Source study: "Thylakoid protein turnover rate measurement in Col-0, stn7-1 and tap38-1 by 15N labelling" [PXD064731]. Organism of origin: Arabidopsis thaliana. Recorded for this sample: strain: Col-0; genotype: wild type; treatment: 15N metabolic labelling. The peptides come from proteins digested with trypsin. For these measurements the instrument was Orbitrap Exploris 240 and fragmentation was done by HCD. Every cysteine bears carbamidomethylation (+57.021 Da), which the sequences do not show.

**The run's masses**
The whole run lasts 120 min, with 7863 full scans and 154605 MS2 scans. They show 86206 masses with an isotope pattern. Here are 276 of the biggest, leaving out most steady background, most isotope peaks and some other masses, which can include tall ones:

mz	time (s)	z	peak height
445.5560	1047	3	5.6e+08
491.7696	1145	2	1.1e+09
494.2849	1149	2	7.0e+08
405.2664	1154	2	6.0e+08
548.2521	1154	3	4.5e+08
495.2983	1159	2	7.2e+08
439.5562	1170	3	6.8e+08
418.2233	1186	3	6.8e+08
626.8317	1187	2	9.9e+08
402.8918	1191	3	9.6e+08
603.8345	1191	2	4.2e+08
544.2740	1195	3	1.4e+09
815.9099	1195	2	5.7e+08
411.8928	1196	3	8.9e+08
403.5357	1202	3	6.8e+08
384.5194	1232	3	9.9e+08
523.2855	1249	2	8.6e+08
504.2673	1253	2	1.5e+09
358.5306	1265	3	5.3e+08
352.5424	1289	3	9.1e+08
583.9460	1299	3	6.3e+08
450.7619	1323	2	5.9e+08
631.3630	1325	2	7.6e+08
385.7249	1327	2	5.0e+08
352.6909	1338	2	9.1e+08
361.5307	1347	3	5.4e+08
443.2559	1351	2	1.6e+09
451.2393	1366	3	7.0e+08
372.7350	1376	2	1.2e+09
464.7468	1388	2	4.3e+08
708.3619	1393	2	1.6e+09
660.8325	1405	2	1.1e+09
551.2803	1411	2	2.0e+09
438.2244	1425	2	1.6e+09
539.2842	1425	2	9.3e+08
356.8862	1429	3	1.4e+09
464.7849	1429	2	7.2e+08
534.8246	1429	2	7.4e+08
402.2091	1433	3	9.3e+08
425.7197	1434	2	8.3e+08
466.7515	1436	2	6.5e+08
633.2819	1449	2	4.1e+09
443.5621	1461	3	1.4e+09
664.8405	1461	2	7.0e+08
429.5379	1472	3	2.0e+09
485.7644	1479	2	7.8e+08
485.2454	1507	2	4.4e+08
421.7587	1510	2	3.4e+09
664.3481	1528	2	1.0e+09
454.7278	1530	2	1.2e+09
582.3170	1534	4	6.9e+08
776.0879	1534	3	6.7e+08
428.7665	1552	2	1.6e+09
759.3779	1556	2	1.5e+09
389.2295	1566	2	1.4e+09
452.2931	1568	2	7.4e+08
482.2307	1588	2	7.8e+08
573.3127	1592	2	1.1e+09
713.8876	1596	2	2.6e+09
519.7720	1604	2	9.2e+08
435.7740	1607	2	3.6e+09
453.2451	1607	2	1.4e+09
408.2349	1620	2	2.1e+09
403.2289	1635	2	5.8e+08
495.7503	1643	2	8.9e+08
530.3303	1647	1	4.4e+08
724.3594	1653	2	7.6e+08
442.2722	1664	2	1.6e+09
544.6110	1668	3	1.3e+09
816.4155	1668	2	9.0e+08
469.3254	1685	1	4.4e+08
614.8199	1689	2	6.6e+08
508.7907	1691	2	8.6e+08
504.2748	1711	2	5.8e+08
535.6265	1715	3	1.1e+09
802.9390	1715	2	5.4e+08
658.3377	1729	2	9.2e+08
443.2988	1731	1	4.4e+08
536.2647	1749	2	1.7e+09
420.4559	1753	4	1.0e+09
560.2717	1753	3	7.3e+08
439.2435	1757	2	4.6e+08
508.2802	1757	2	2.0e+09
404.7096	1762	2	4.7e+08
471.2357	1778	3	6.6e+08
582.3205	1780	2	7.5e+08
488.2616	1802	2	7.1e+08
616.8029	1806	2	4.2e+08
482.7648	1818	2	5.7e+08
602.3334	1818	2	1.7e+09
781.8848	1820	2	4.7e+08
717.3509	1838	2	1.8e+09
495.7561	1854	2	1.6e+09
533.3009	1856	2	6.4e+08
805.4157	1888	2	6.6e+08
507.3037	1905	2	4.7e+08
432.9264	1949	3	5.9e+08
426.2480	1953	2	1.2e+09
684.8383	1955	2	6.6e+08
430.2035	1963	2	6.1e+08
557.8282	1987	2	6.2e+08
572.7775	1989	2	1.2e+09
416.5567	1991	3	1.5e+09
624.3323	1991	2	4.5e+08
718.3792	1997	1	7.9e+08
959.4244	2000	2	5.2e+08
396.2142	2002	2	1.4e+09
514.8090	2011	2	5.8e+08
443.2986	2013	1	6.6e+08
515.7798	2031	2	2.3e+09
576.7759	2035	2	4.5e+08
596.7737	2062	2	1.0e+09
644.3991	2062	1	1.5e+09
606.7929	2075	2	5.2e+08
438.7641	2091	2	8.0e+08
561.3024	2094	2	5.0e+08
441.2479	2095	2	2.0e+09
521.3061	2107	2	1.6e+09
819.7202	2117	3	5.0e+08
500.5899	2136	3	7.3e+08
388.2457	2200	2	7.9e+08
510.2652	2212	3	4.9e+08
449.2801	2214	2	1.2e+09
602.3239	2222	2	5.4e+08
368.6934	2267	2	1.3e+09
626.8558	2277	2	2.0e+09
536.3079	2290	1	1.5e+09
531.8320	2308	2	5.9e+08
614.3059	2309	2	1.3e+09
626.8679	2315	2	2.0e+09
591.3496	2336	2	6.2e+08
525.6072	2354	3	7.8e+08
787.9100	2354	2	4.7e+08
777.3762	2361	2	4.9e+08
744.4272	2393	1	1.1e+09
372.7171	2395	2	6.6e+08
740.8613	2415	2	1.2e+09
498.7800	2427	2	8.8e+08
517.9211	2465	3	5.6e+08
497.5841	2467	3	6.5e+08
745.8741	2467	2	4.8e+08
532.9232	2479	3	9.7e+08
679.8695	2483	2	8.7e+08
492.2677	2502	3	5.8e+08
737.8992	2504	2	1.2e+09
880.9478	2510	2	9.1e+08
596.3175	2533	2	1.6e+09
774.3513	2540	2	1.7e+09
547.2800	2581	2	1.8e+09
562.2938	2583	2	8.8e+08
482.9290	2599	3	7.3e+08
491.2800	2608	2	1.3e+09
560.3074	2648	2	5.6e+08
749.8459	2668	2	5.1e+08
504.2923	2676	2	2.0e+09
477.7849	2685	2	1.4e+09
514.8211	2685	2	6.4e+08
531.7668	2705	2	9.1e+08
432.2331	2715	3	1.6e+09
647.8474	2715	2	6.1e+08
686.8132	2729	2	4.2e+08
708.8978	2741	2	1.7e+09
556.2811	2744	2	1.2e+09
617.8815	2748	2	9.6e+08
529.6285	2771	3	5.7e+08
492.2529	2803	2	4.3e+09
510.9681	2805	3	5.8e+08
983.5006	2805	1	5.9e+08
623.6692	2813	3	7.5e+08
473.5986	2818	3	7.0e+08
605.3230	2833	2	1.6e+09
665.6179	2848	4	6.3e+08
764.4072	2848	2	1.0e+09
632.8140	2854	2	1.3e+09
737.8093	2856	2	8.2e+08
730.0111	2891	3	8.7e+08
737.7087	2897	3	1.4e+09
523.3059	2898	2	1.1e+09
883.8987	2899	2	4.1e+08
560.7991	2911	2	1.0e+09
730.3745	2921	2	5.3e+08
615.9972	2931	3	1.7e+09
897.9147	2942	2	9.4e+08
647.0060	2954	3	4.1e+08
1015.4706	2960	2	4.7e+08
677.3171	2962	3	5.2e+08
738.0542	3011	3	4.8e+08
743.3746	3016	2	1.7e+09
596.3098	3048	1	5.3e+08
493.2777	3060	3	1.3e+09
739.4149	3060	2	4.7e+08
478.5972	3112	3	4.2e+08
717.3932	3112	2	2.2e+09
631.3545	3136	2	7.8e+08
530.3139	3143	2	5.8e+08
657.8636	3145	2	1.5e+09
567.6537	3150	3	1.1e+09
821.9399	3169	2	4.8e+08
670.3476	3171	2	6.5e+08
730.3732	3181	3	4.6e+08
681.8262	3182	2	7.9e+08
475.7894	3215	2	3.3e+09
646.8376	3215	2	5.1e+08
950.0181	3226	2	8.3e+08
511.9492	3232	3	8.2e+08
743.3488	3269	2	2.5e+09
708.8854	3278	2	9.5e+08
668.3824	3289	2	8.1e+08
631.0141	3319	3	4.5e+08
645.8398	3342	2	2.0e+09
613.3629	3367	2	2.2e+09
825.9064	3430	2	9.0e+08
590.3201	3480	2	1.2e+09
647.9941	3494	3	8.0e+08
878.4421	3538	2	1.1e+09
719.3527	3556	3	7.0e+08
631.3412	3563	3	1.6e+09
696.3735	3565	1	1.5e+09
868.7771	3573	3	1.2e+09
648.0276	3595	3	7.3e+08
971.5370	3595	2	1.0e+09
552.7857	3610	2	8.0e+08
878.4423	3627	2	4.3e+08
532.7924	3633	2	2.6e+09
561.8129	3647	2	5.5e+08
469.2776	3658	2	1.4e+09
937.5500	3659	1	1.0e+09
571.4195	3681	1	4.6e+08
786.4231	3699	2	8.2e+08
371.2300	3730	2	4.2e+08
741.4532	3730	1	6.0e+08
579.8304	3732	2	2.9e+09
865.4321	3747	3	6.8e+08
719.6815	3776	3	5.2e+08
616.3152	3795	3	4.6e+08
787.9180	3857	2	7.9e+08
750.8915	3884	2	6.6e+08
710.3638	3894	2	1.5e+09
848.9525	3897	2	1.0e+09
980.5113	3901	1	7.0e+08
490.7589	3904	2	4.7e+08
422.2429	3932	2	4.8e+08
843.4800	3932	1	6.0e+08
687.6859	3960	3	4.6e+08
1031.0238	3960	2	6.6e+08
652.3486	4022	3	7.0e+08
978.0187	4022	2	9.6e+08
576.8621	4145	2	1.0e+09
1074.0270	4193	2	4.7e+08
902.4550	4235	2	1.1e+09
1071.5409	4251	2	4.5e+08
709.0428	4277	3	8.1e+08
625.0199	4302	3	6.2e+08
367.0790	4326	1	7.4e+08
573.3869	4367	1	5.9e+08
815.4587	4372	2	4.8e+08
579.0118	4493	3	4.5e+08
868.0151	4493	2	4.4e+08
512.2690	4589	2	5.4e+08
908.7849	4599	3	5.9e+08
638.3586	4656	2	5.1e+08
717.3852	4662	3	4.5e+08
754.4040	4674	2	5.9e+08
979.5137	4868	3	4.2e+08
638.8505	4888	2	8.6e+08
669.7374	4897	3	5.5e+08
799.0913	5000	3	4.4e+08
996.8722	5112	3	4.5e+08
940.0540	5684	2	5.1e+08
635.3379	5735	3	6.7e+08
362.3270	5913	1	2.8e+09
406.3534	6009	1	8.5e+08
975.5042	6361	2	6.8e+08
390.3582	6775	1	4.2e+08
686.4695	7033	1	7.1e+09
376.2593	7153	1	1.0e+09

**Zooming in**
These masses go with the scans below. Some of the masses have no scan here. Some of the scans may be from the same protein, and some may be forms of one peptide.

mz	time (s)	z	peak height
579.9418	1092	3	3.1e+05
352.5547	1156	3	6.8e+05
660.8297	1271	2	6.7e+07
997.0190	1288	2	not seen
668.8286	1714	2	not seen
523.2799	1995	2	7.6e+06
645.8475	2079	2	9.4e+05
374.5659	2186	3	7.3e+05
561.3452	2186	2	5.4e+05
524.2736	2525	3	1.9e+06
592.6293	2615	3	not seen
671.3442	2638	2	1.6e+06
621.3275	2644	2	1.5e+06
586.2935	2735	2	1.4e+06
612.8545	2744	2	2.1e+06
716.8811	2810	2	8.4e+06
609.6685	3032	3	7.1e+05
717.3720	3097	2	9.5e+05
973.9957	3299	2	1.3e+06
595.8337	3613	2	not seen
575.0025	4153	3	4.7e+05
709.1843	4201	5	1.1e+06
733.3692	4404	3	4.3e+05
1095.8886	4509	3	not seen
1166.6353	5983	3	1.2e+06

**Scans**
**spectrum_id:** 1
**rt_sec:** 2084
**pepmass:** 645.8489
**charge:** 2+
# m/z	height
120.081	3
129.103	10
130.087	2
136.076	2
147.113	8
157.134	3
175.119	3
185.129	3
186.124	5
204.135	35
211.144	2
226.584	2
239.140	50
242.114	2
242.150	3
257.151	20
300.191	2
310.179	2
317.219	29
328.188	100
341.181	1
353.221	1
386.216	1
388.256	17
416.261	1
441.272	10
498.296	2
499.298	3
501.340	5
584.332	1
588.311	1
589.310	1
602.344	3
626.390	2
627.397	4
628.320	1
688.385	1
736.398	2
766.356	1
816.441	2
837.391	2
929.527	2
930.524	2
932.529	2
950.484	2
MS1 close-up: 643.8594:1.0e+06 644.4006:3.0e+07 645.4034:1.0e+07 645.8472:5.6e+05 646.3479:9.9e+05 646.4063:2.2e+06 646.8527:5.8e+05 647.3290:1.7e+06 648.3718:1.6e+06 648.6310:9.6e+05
Interpretation: ALGVLASASSVCR (0.90)
What each peak is: {"y1": 175.119, "y7": 766.356, "y8": 837.391, "y9": 950.484, "b2": 185.129, "b3": 242.150, "a2": 157.134}

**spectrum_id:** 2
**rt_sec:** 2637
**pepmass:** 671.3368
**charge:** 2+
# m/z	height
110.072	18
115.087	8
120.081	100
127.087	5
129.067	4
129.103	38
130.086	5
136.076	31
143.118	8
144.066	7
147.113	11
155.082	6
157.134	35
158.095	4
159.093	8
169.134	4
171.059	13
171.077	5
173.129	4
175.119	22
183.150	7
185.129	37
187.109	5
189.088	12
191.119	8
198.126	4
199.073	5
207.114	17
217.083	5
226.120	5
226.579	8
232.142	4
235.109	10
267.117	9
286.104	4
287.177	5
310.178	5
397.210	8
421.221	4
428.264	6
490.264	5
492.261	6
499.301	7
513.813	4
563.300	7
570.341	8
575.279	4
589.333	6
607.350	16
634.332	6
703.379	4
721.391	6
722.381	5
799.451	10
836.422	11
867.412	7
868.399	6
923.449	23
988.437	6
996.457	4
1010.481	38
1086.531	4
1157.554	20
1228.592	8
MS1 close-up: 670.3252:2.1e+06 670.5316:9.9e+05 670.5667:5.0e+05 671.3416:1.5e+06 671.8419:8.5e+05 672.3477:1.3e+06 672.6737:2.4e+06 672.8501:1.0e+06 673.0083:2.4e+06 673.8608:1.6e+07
Interpretation: LAFSSDNPLSYK (0.99)
What each peak is: {"y1": 147.113, "y2": 310.178, "y3": 397.210, "y5": 607.350, "y6": 721.391, "y7": 836.422, "y8": 923.449, "y9": 1010.481, "y10": 1157.554, "y11": 1228.592, "b2": 185.129, "y1-18": 129.103, "y1-17": 130.086, "y5-18": 589.333, "y6-18": 703.379, "a2": 157.134, "int(FS-28)": 207.114, "int(FS)": 235.109, "Imm-F": 120.081, "Imm-Y": 136.076}

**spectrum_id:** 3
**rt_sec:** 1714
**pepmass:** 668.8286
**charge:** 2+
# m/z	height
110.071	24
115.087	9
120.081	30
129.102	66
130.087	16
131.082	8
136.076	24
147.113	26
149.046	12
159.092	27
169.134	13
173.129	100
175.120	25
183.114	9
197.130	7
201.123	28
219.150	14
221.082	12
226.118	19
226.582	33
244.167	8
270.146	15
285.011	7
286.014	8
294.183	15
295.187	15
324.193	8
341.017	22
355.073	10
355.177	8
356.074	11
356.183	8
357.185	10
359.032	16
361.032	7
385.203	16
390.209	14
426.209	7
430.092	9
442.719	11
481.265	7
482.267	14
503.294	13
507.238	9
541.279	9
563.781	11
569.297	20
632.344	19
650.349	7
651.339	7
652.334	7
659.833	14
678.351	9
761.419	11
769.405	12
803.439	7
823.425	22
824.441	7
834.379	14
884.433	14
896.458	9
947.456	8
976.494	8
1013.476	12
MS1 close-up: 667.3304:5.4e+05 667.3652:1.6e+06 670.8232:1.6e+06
Interpretation: [-17.0265]-QVIEDHEITNR (0.99)
What each peak is: {"y1": 175.120, "y3": 390.209, "y4": 503.294, "y5": 632.344, "y6": 769.405, "y6(2+)": 385.203, "y7": 884.433, "y7(2+)": 442.719, "y8": 1013.476, "y8(2+)": 507.238, "y9(2+)": 563.781, "b3": 324.193, "b7": 834.379, "b8": 947.456, "a2": 183.114, "prec-18(2+)": 659.833, "Imm-H": 110.071}

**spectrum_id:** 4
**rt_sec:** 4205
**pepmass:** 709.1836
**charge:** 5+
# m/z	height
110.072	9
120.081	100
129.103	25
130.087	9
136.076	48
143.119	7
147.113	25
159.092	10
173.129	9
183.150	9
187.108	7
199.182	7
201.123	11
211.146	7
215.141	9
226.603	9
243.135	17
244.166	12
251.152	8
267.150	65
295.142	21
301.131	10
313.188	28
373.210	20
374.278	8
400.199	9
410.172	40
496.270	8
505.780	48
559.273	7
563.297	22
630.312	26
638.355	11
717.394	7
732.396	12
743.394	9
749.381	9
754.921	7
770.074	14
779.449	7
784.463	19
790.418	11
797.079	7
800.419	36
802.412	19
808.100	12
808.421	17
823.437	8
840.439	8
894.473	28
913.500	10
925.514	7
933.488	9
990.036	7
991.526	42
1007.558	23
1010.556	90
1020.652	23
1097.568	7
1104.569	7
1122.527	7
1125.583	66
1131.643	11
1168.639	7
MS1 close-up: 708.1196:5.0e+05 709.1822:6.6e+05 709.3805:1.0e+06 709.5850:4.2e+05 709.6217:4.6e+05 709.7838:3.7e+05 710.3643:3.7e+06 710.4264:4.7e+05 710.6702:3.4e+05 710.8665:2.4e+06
Interpretation: SNIHTLLDLLNNSQEDLIKIEHFHVEDVKK (0.90)
What each peak is: {"y1": 147.113, "y3": 374.278, "y12(2+)": 754.921, "y15(2+)": 925.514, "y16(2+)": 990.036, "y18(2+)": 1097.568, "y19(3+)": 770.074, "b7": 779.449, "b8": 894.473, "b9": 1007.558, "y1-18": 129.103, "y1-17": 130.087, "Imm-H": 110.072, "Imm-F": 120.081}

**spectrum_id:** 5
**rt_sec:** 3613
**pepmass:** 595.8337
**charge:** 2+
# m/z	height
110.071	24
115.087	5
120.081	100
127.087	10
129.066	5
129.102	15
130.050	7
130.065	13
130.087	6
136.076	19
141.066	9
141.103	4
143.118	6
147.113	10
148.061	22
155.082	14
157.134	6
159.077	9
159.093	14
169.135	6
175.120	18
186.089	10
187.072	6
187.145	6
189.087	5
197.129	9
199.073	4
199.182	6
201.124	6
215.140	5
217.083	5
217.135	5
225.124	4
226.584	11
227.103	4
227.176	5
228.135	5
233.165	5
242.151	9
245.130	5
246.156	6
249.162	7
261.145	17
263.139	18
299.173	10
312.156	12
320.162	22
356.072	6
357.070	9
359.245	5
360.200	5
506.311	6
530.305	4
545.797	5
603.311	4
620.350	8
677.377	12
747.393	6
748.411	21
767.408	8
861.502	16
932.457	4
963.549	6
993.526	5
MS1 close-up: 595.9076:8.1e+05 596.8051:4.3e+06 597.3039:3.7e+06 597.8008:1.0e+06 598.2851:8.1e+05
Interpretation: DTILAFNLAGR (0.99)
What each peak is: {"y1": 175.120, "y5": 530.305, "y6": 677.377, "y7": 748.411, "y8": 861.502, "b2": 217.083, "b2-18": 199.073, "b3-18": 312.156, "a2": 189.087, "int(LAG)": 242.151, "int(NLA)": 299.173, "Imm-F": 120.081}

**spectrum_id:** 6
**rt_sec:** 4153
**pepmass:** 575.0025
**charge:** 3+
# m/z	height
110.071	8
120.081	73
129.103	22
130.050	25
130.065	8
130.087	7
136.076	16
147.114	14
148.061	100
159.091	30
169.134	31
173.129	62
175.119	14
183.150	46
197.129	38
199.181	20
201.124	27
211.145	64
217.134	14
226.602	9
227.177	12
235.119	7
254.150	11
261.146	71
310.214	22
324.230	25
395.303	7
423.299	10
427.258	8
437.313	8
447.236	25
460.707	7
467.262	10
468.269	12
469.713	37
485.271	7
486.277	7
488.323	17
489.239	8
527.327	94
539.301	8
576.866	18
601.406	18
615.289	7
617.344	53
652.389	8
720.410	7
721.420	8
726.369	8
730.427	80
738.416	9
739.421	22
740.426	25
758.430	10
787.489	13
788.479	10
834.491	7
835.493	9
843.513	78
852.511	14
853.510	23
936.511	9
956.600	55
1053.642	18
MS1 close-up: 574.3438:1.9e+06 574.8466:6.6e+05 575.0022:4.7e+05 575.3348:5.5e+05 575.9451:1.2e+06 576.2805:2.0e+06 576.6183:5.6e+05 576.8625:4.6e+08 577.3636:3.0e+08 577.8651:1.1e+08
Interpretation: KLPEEEPLWLSLLR (0.80)
What each peak is: {"y1": 175.119, "y4": 488.323, "y5": 601.406, "y6": 787.489, "b6": 726.369, "b8": 936.511, "Imm-W": 159.091}

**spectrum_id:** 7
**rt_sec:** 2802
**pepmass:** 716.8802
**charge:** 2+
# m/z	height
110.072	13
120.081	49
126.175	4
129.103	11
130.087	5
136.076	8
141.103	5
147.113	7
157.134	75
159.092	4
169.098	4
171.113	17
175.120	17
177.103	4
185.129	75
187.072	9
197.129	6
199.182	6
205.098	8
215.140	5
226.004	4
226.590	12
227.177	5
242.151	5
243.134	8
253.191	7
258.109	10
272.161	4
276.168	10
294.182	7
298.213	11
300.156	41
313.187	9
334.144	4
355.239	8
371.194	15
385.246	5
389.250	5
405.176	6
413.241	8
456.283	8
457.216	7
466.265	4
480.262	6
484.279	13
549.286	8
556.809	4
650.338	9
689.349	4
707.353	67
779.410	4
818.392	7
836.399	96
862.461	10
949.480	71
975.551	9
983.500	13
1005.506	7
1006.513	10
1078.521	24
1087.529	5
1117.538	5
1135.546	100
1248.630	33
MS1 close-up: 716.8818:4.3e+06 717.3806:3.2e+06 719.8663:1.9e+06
Interpretation: ALLGEIEGTCITR (0.99)
What each peak is: {"y1": 175.120, "y2": 276.168, "y3": 389.250, "y4": 549.286, "y5": 650.338, "y6": 707.353, "y7": 836.399, "y8": 949.480, "y9": 1078.521, "y10": 1135.546, "y11": 1248.630, "b2": 185.129, "b3": 298.213, "b4": 355.239, "b5": 484.279, "y6-18": 689.349, "y7-18": 818.392, "y10-18": 1117.538, "b5-18": 466.265, "a2": 157.134, "a5": 456.283, "int(LG)": 171.113, "int(GE)": 187.072, "int(IT-18)": 197.129, "int(LL-28)": 199.182, "int(IT)": 215.140, "int(LL)": 227.177, "int(EI)": 243.134, "int(LGE)": 300.156, "int(LLGE)": 413.241}

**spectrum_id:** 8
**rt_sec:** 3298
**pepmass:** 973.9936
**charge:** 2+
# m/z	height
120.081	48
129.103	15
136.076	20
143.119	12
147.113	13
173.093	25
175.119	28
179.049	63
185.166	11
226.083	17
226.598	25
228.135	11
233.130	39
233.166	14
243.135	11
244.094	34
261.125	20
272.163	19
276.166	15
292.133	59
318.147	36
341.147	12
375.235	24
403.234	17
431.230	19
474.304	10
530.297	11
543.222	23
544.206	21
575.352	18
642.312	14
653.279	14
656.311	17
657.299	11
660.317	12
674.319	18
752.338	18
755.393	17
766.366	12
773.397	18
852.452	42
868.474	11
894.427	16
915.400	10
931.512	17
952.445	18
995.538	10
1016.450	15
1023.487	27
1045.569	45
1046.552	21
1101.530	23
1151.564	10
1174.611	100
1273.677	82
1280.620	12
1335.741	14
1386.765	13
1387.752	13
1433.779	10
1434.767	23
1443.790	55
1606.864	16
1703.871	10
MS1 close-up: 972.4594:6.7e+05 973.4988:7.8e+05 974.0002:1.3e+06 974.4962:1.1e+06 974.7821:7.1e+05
Interpretation: ENPYGLVENNELTVVTR (0.99)
What each peak is: {"y1": 175.119, "y2": 276.166, "y3": 375.235, "y4": 474.304, "y5": 575.352, "y8": 931.512, "y9": 1045.569, "y10": 1174.611, "y11": 1273.677, "y12": 1386.765, "y13": 1443.790, "y14": 1606.864, "y15(2+)": 852.452, "b2": 244.094, "b3": 341.147, "b6": 674.319, "b7": 773.397, "b2-18": 226.083, "b5-18": 543.222, "b5-17": 544.206, "b6-18": 656.311, "b6-17": 657.299, "int(PY-28)": 233.130, "int(EL)": 243.135, "int(PY)": 261.125, "int(PYG)": 318.147, "int(PYGL)": 431.230, "int(PYGLV)": 530.297, "Imm-Y": 136.076}

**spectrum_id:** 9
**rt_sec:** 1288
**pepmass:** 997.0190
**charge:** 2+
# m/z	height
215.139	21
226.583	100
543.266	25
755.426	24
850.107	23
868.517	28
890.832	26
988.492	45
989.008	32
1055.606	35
Interpretation: ITGVSNSGGSQHLATLTGHR (0.60)
What each peak is: {"y7": 755.426, "y8": 868.517, "b2": 215.139, "prec-17(2+)": 988.492}

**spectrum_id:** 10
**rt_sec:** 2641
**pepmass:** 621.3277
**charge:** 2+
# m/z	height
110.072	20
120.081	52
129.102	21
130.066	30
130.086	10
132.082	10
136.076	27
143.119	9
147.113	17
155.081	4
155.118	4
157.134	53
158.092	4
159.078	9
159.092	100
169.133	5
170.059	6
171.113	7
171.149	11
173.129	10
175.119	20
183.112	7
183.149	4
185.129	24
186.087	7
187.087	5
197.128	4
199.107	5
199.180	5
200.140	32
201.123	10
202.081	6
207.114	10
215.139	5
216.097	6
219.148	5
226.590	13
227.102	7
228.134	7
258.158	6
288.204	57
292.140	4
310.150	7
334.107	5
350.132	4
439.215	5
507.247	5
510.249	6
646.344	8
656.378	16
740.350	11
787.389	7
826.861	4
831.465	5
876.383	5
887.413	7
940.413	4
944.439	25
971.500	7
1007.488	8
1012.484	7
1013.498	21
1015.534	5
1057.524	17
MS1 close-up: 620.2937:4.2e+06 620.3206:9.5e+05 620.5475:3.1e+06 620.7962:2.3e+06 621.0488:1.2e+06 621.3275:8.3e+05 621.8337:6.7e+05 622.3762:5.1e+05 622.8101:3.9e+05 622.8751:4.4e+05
Interpretation: AILGFTEAYEK (0.99)
What each peak is: {"y1": 147.113, "y3": 439.215, "y6": 740.350, "y7": 887.413, "y8": 944.439, "y9": 1057.524, "b2": 185.129, "y1-18": 129.102, "y1-17": 130.086, "a2": 157.134, "Imm-F": 120.081, "Imm-Y": 136.076}

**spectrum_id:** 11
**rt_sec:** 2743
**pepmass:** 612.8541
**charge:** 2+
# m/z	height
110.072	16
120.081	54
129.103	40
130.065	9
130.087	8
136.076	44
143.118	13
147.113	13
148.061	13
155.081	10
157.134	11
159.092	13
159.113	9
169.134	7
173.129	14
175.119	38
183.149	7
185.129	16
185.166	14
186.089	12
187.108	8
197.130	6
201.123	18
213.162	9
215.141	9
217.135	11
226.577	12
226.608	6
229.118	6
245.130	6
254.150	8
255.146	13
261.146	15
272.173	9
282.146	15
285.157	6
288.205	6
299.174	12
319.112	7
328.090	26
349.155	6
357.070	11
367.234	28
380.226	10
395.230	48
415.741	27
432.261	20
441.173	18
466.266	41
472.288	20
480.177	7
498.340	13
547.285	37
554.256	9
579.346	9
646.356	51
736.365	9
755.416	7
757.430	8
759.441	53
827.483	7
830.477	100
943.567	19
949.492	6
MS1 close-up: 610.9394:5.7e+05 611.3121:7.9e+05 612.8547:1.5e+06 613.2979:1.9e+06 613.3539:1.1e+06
Interpretation: [-17.0265]-QAVIALVDKER (0.99)
What each peak is: {"y1": 175.119, "y3": 432.261, "y4": 547.285, "y5": 646.356, "y6": 759.441, "y6(2+)": 380.226, "y7": 830.477, "y7(2+)": 415.741, "y8": 943.567, "y8(2+)": 472.288, "b3": 282.146, "b4": 395.230, "b5": 466.266, "b6": 579.346, "a2": 155.081, "a3": 254.150, "a4": 367.234, "int(IA-28)": 157.134, "int(IA)": 185.129, "int(VI-28)": 185.166, "int(VI)": 213.162}

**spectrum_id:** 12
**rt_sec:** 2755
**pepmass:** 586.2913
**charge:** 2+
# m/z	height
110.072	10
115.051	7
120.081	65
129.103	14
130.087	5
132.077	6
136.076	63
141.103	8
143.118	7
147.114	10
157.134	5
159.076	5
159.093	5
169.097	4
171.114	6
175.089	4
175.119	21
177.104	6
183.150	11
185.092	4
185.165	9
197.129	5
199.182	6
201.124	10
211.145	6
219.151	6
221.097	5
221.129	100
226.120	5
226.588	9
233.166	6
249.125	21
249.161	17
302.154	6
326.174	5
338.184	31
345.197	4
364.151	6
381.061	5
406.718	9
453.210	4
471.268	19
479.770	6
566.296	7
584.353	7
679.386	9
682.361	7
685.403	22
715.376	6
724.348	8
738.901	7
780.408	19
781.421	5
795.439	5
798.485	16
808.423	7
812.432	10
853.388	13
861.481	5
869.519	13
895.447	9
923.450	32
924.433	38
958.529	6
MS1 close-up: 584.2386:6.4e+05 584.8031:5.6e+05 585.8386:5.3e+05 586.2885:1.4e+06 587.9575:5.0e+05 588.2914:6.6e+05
Interpretation: TFDEIIDYR (0.99)
What each peak is: {"y1": 175.119, "y2": 338.184, "y3": 453.210, "y4": 566.296, "y5": 679.386, "y6": 808.423, "y7": 923.450, "b2": 249.125, "b3": 364.151, "a2": 221.129, "Imm-F": 120.081, "Imm-Y": 136.076}
Likely also present: LGMALTIPQAR/2 at m/z 585.84, with b2 171.114, b3 302.154, y4 471.268, y5 584.353, y6 685.403, y7 798.485, y8 869.519

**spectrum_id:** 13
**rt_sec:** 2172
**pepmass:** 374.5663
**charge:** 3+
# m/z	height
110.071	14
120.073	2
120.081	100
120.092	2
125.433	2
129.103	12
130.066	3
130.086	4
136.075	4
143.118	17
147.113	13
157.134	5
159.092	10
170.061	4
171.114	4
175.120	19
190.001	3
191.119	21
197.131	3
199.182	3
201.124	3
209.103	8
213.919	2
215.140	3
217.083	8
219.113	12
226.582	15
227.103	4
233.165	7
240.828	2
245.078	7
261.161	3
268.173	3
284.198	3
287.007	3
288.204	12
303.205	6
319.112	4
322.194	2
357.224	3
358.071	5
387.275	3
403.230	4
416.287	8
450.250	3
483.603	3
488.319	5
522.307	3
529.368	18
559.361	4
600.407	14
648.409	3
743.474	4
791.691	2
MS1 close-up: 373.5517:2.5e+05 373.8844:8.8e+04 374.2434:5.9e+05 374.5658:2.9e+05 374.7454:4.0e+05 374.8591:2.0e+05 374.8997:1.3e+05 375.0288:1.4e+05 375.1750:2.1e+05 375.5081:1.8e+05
Interpretation: GIAHALATVLR (0.99)
What each peak is: {"y1": 175.120, "y2": 288.204, "y3": 387.275, "y4": 488.319, "y5": 559.361, "y7": 743.474, "b2": 171.114, "b5": 450.250, "a2": 143.118, "Imm-H": 110.071}

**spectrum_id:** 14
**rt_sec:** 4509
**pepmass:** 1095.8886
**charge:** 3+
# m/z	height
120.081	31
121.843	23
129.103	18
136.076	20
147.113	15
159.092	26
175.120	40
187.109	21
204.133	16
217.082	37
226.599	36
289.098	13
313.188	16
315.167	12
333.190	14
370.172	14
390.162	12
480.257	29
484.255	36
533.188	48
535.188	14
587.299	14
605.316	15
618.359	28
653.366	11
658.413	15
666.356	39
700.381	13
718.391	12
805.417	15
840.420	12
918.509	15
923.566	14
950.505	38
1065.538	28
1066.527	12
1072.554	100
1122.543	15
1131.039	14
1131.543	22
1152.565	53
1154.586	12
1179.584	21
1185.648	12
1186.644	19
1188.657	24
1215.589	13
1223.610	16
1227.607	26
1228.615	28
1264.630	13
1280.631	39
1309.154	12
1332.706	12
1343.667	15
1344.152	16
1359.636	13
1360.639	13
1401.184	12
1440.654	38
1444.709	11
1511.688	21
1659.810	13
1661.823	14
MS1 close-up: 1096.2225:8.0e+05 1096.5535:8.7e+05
Interpretation: VSVNSIAWAPHELGLSLACGASDGNISVFSAR (0.90)
What each peak is: {"y1": 175.120, "y3": 333.190, "y4": 480.257, "y6": 666.356, "y9": 950.505, "y10": 1065.538, "y11": 1152.565, "y12": 1223.610, "y13": 1280.631, "y14": 1440.654, "y15": 1511.688, "y22(2+)": 1131.039, "y23(2+)": 1179.584, "y26(2+)": 1343.667, "b2": 187.109, "y22-17(2+)": 1122.543, "b7-18": 653.366, "b8-17": 840.420, "b14-17": 1444.709, "int(ACG)": 289.098, "int(NSI)": 315.167, "Imm-F": 120.081, "Imm-W": 159.092, "y22(2+) 13C": 1131.543}

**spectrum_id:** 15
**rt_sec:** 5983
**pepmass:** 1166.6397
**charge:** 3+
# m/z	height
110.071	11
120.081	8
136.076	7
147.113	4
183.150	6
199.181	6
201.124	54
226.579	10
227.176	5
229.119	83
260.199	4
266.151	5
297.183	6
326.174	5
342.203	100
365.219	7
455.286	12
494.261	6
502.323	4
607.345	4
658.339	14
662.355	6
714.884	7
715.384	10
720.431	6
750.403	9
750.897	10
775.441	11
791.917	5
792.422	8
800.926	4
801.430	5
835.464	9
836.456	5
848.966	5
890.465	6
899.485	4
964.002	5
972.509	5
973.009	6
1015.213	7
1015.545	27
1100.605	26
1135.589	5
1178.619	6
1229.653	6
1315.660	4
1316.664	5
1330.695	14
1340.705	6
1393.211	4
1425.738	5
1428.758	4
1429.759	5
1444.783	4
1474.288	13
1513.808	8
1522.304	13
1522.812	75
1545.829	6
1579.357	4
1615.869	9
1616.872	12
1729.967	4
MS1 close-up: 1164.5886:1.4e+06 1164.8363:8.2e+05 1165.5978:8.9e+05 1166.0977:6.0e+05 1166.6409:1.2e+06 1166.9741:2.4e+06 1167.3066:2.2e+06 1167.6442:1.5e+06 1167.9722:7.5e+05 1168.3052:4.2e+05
Interpretation: DIILPPAVEIIDNTQHIATLTEPIDLCIELK (0.90)
What each peak is: {"y1": 147.113, "y2": 260.199, "y4": 502.323, "y5": 662.355, "y6": 775.441, "y7": 890.465, "y9": 1100.605, "y10": 1229.653, "y11": 1330.695, "y14": 1615.869, "y27(2+)": 1522.304, "b2": 229.119, "b3": 342.203, "b4": 455.286, "b7": 720.431, "y27-17(2+)": 1513.808, "a2": 201.124, "int(II-28)": 199.181, "int(II)": 227.176, "int(PPA)": 266.151, "int(PID)": 326.174, "int(PPAV)": 365.219, "int(PPAVE)": 494.261, "int(PPAVEI)": 607.345, "Imm-H": 110.071, "y14 13C": 1616.872}

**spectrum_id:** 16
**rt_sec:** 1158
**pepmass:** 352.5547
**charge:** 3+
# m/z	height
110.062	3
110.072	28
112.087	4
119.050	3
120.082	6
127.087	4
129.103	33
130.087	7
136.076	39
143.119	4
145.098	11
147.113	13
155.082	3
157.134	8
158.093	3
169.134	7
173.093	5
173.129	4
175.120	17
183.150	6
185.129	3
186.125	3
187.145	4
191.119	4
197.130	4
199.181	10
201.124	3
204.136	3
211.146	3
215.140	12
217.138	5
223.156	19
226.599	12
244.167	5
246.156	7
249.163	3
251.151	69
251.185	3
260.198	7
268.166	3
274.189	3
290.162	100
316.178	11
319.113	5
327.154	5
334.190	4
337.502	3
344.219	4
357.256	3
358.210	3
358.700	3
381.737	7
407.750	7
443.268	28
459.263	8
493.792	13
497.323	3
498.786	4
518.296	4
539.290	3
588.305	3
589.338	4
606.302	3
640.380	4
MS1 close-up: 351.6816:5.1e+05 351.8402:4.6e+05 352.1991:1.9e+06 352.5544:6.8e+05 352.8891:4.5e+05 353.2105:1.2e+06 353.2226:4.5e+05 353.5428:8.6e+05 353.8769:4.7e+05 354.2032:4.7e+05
Interpretation: ILLKEPNTK (0.90)
What each peak is: {"y1": 147.113, "y4": 459.263, "y5": 588.305, "y6(2+)": 358.700, "y1-18": 129.103, "y1-17": 130.087, "y3-17(2+)": 173.093, "a2": 199.181}

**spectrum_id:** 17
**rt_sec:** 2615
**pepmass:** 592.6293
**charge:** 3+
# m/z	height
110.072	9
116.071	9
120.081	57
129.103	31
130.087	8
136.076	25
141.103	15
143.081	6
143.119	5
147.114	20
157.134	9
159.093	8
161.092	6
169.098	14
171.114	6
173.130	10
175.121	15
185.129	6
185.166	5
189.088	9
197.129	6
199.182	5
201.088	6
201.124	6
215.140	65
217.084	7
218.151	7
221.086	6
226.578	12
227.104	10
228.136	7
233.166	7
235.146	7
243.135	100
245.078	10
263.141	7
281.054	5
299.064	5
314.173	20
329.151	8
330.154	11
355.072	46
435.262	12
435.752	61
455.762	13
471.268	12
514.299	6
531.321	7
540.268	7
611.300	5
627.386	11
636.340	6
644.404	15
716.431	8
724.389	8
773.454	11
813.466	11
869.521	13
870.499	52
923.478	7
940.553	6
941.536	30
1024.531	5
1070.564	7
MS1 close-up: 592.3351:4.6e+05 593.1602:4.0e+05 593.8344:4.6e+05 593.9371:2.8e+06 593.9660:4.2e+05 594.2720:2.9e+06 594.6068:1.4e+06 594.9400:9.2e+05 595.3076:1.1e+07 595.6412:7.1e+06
Interpretation: STASLEYTGMVDAFRK (0.90)
What each peak is: {"y1": 147.114, "y5": 636.340, "y8": 923.478, "y9": 1024.531, "b2": 189.088, "y1-18": 129.103, "y1-17": 130.087, "b4-18": 329.151, "a2": 161.092, "Imm-F": 120.081, "Imm-Y": 136.076}

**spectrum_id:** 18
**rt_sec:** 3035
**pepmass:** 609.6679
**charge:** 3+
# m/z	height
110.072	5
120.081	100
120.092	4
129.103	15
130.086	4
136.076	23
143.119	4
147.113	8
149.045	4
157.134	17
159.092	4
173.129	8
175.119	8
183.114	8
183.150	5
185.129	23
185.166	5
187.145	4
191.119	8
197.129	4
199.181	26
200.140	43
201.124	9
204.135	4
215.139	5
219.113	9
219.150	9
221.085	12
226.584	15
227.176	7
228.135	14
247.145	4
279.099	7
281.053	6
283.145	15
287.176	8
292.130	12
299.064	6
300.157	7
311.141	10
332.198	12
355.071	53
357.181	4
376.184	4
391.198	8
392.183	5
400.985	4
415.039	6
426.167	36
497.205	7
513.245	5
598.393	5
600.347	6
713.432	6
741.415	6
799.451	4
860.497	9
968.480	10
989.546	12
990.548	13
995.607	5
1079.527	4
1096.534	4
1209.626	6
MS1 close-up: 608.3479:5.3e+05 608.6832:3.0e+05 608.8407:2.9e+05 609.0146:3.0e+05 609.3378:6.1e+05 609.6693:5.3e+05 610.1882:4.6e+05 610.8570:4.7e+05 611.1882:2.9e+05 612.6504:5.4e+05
Interpretation: IISGFVIQGGDIIHGDGK selected as M+1 (0.90)
What each peak is: {"y1": 147.113, "y2": 204.135, "y4": 376.184, "y5": 513.245, "y10": 968.480, "y11": 1096.534, "y12": 1209.626, "b2": 227.176, "y1-18": 129.103, "y1-17": 130.086, "a2": 199.181, "int(SGF)": 292.130, "int(SGFV)": 391.198, "Imm-H": 110.072, "Imm-F": 120.081}

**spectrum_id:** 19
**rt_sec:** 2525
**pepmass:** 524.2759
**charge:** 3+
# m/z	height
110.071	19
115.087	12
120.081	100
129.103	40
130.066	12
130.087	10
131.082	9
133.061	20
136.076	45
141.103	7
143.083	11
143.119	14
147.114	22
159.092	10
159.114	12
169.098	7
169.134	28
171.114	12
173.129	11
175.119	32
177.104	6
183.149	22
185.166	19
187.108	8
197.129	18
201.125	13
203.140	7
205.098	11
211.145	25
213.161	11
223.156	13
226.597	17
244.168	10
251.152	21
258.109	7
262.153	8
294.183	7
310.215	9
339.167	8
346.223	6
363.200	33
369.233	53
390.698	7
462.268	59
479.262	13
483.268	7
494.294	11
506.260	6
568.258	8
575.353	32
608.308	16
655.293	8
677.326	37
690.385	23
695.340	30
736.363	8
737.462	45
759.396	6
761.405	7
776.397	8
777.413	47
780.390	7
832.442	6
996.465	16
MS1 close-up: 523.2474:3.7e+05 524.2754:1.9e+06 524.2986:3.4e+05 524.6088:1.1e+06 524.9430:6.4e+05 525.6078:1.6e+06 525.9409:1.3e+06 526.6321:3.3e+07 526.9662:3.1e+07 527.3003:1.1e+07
Interpretation: HILDESVSDIVTSR (0.95) / HLLDESVSDIVTSR (0.05)
What each peak is (first sequence): {"y1": 175.119, "y2": 262.153, "y3": 363.200, "y4": 462.268, "y5": 575.353, "y6": 690.385, "y7": 777.413, "b2": 251.152, "b4": 479.262, "b5": 608.308, "b6": 695.340, "b9": 996.465, "y7-18": 759.396, "b3-18": 346.223, "b6-18": 677.326, "b6-18(2+)": 339.167, "b7-18": 776.397, "a2": 223.156, "Imm-H": 110.071}

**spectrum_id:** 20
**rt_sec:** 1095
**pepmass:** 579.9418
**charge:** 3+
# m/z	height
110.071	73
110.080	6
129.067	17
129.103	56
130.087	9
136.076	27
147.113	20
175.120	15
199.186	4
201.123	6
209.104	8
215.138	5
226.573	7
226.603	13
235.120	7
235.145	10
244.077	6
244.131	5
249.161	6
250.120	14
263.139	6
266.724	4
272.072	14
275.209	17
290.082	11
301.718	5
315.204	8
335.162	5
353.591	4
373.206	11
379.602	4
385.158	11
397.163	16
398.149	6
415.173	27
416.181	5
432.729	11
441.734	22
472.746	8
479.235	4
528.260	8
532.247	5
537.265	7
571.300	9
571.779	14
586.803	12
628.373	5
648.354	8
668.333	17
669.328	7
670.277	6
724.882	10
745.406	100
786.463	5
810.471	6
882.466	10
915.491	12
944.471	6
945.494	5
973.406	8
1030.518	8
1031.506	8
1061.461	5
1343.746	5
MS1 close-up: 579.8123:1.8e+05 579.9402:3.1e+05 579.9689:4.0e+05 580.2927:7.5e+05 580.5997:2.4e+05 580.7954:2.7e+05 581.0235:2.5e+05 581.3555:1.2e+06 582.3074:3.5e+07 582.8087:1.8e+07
Interpretation: ECIYVEPDREGDKK (0.99)
What each peak is: {"y1": 147.113, "y2": 275.209, "y8(2+)": 472.746, "y9(2+)": 537.265, "y10(2+)": 586.803, "y11(2+)": 668.333, "y12(2+)": 724.882, "b2": 290.082, "y1-18": 129.103, "y1-17": 130.087, "y3-17": 373.206, "y9-18(2+)": 528.260, "b2-18": 272.072, "b3-18": 385.158, "int(PDREGD)": 670.277, "Imm-Y": 136.076}

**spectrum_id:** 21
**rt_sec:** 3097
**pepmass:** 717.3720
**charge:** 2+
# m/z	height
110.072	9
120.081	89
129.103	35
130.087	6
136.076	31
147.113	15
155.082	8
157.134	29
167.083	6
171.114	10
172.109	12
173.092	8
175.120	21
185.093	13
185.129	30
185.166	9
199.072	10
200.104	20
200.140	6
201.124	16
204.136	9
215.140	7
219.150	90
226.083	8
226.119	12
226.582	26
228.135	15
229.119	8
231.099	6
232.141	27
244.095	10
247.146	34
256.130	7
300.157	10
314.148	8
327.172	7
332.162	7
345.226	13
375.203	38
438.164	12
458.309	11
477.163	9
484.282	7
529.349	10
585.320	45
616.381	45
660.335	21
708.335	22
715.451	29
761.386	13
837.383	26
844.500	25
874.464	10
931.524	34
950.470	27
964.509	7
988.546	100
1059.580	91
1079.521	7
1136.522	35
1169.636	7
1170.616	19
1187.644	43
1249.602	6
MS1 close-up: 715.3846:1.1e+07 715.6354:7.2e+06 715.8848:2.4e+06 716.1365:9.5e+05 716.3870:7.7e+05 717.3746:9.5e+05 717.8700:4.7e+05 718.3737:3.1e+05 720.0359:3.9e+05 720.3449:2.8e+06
Interpretation: unidentified

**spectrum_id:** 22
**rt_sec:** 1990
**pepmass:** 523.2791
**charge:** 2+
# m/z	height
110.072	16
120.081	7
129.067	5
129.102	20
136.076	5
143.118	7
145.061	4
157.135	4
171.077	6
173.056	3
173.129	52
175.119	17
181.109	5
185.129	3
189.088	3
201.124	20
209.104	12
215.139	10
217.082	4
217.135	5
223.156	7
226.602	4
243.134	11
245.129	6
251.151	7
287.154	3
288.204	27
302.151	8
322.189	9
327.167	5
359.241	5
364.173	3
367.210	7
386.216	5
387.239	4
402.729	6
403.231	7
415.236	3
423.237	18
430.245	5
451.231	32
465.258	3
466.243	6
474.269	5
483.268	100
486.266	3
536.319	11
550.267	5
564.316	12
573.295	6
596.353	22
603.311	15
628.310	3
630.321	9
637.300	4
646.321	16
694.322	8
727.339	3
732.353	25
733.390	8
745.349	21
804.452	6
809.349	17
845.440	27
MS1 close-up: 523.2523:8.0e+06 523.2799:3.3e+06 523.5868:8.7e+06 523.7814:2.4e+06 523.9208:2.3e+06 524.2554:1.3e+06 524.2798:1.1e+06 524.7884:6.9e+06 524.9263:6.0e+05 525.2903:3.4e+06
Interpretation: SLLEEDAIR (0.99)
What each peak is: {"y1": 175.119, "y2": 288.204, "y3": 359.241, "y4": 474.269, "y5": 603.311, "y6": 732.353, "y7": 845.440, "b2": 201.124, "a2": 173.129}

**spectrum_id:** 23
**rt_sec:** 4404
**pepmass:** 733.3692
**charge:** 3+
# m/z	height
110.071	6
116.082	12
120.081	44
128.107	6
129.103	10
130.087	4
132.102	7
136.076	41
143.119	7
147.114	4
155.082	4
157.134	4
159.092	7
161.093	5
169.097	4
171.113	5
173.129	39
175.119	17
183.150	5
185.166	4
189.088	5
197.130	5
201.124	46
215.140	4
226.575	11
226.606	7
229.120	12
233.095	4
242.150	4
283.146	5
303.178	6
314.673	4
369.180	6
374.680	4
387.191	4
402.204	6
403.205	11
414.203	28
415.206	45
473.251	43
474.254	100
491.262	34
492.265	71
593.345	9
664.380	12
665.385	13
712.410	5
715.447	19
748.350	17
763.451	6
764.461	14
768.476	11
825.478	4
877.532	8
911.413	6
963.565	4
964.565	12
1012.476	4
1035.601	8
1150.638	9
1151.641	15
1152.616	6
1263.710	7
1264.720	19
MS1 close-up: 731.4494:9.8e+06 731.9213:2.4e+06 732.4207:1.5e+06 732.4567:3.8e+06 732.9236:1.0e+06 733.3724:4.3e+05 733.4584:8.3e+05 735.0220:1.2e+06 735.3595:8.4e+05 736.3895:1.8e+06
Interpretation: LGAGATAGIIAMSATYPMDMVR selected as M+1 (0.70)
What each peak is: {"y1": 175.119, "y6": 748.350, "y6(2+)": 374.680, "y7": 911.413, "b2": 171.113, "b3": 242.150, "b10": 825.478, "a2": 143.119, "Imm-Y": 136.076}

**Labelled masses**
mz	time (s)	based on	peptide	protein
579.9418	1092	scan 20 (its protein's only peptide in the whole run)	ECIYVEPDREGDKK	FAD2 (rests on one peptide)
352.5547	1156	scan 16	ILLKEPNTK	Cullin-1 (A0A7G2EVP4)
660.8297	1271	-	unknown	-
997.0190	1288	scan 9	ITGVSNSGGSQHLATLTGHR (uncertain)	SEC13A, if the peptide is right
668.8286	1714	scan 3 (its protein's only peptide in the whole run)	[-17.0265]-QVIEDHEITNR	CYP21-1 (rests on one peptide)
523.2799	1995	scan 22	SLLEEDAIR	CAT2
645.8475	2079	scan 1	ALGVLASASSVCR	LETM1
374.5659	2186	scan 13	GIAHALATVLR	ADNT1
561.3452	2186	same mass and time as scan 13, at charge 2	GIAHALATVLR	ADNT1
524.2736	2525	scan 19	HILDESVSDIVTSR	At2g39960
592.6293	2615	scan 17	STASLEYTGMVDAFRK	ADNT1
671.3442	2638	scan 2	LAFSSDNPLSYK	FIP1
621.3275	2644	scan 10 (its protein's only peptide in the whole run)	AILGFTEAYEK	ASIL1 (rests on one peptide)
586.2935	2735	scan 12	TFDEIIDYR	SOT11
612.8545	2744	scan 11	[-17.0265]-QAVIALVDKER	Cullin-1 (A0A7G2EVP4)
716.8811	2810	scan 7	ALLGEIEGTCITR	rpoA
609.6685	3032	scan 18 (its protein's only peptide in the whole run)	IISGFVIQGGDIIHGDGK selected as M+1	CYP21-1 (rests on one peptide)
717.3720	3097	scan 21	unknown	-
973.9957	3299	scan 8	ENPYGLVENNELTVVTR	ADNT1
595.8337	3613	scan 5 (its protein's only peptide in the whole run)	DTILAFNLAGR	Uncharacterized protein (A0A654FX26) (rests on one peptide)
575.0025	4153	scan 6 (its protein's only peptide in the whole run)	KLPEEEPLWLSLLR (uncertain)	hypothetical protein (A0A7G2F3T0), if the peptide is right (rests on one peptide)
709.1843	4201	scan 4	SNIHTLLDLLNNSQEDLIKIEHFHVEDVKK	rpoA
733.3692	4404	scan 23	LGAGATAGIIAMSATYPMDMVR selected as M+1 (uncertain)	ADNT1, if the peptide is right
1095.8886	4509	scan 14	VSVNSIAWAPHELGLSLACGASDGNISVFSAR	SEC13A
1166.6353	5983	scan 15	DIILPPAVEIIDNTQHIATLTEPIDLCIELK	rpoA

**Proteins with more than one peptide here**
- Scans 3 and 18: 2 peptides of Peptidyl-prolyl cis-trans isomerase CYP21-1 (CYP21-1, O49605). These scans cover residues 38-48 and 106-123 of its 224 residues.
- Scans 4, 7 and 15: 3 peptides of DNA-directed RNA polymerase subunit alpha (rpoA, P56762). These scans cover residues 52-64, 120-150 and 292-321 of its 329 residues.
- Scans 8, 13 and 17: 3 peptides of Mitochondrial adenine nucleotide transporter ADNT1 (ADNT1, O04619). These scans cover residues 182-192, 231-247 and 290-305 of its 352 residues. Scan 23 may belong here too.
- Scans 11 and 16: 2 peptides of Cullin-1 (AT9943_LOCUS14653, A0A7G2EVP4). These scans cover residues 150-160 and 619-627 of its 1007 residues.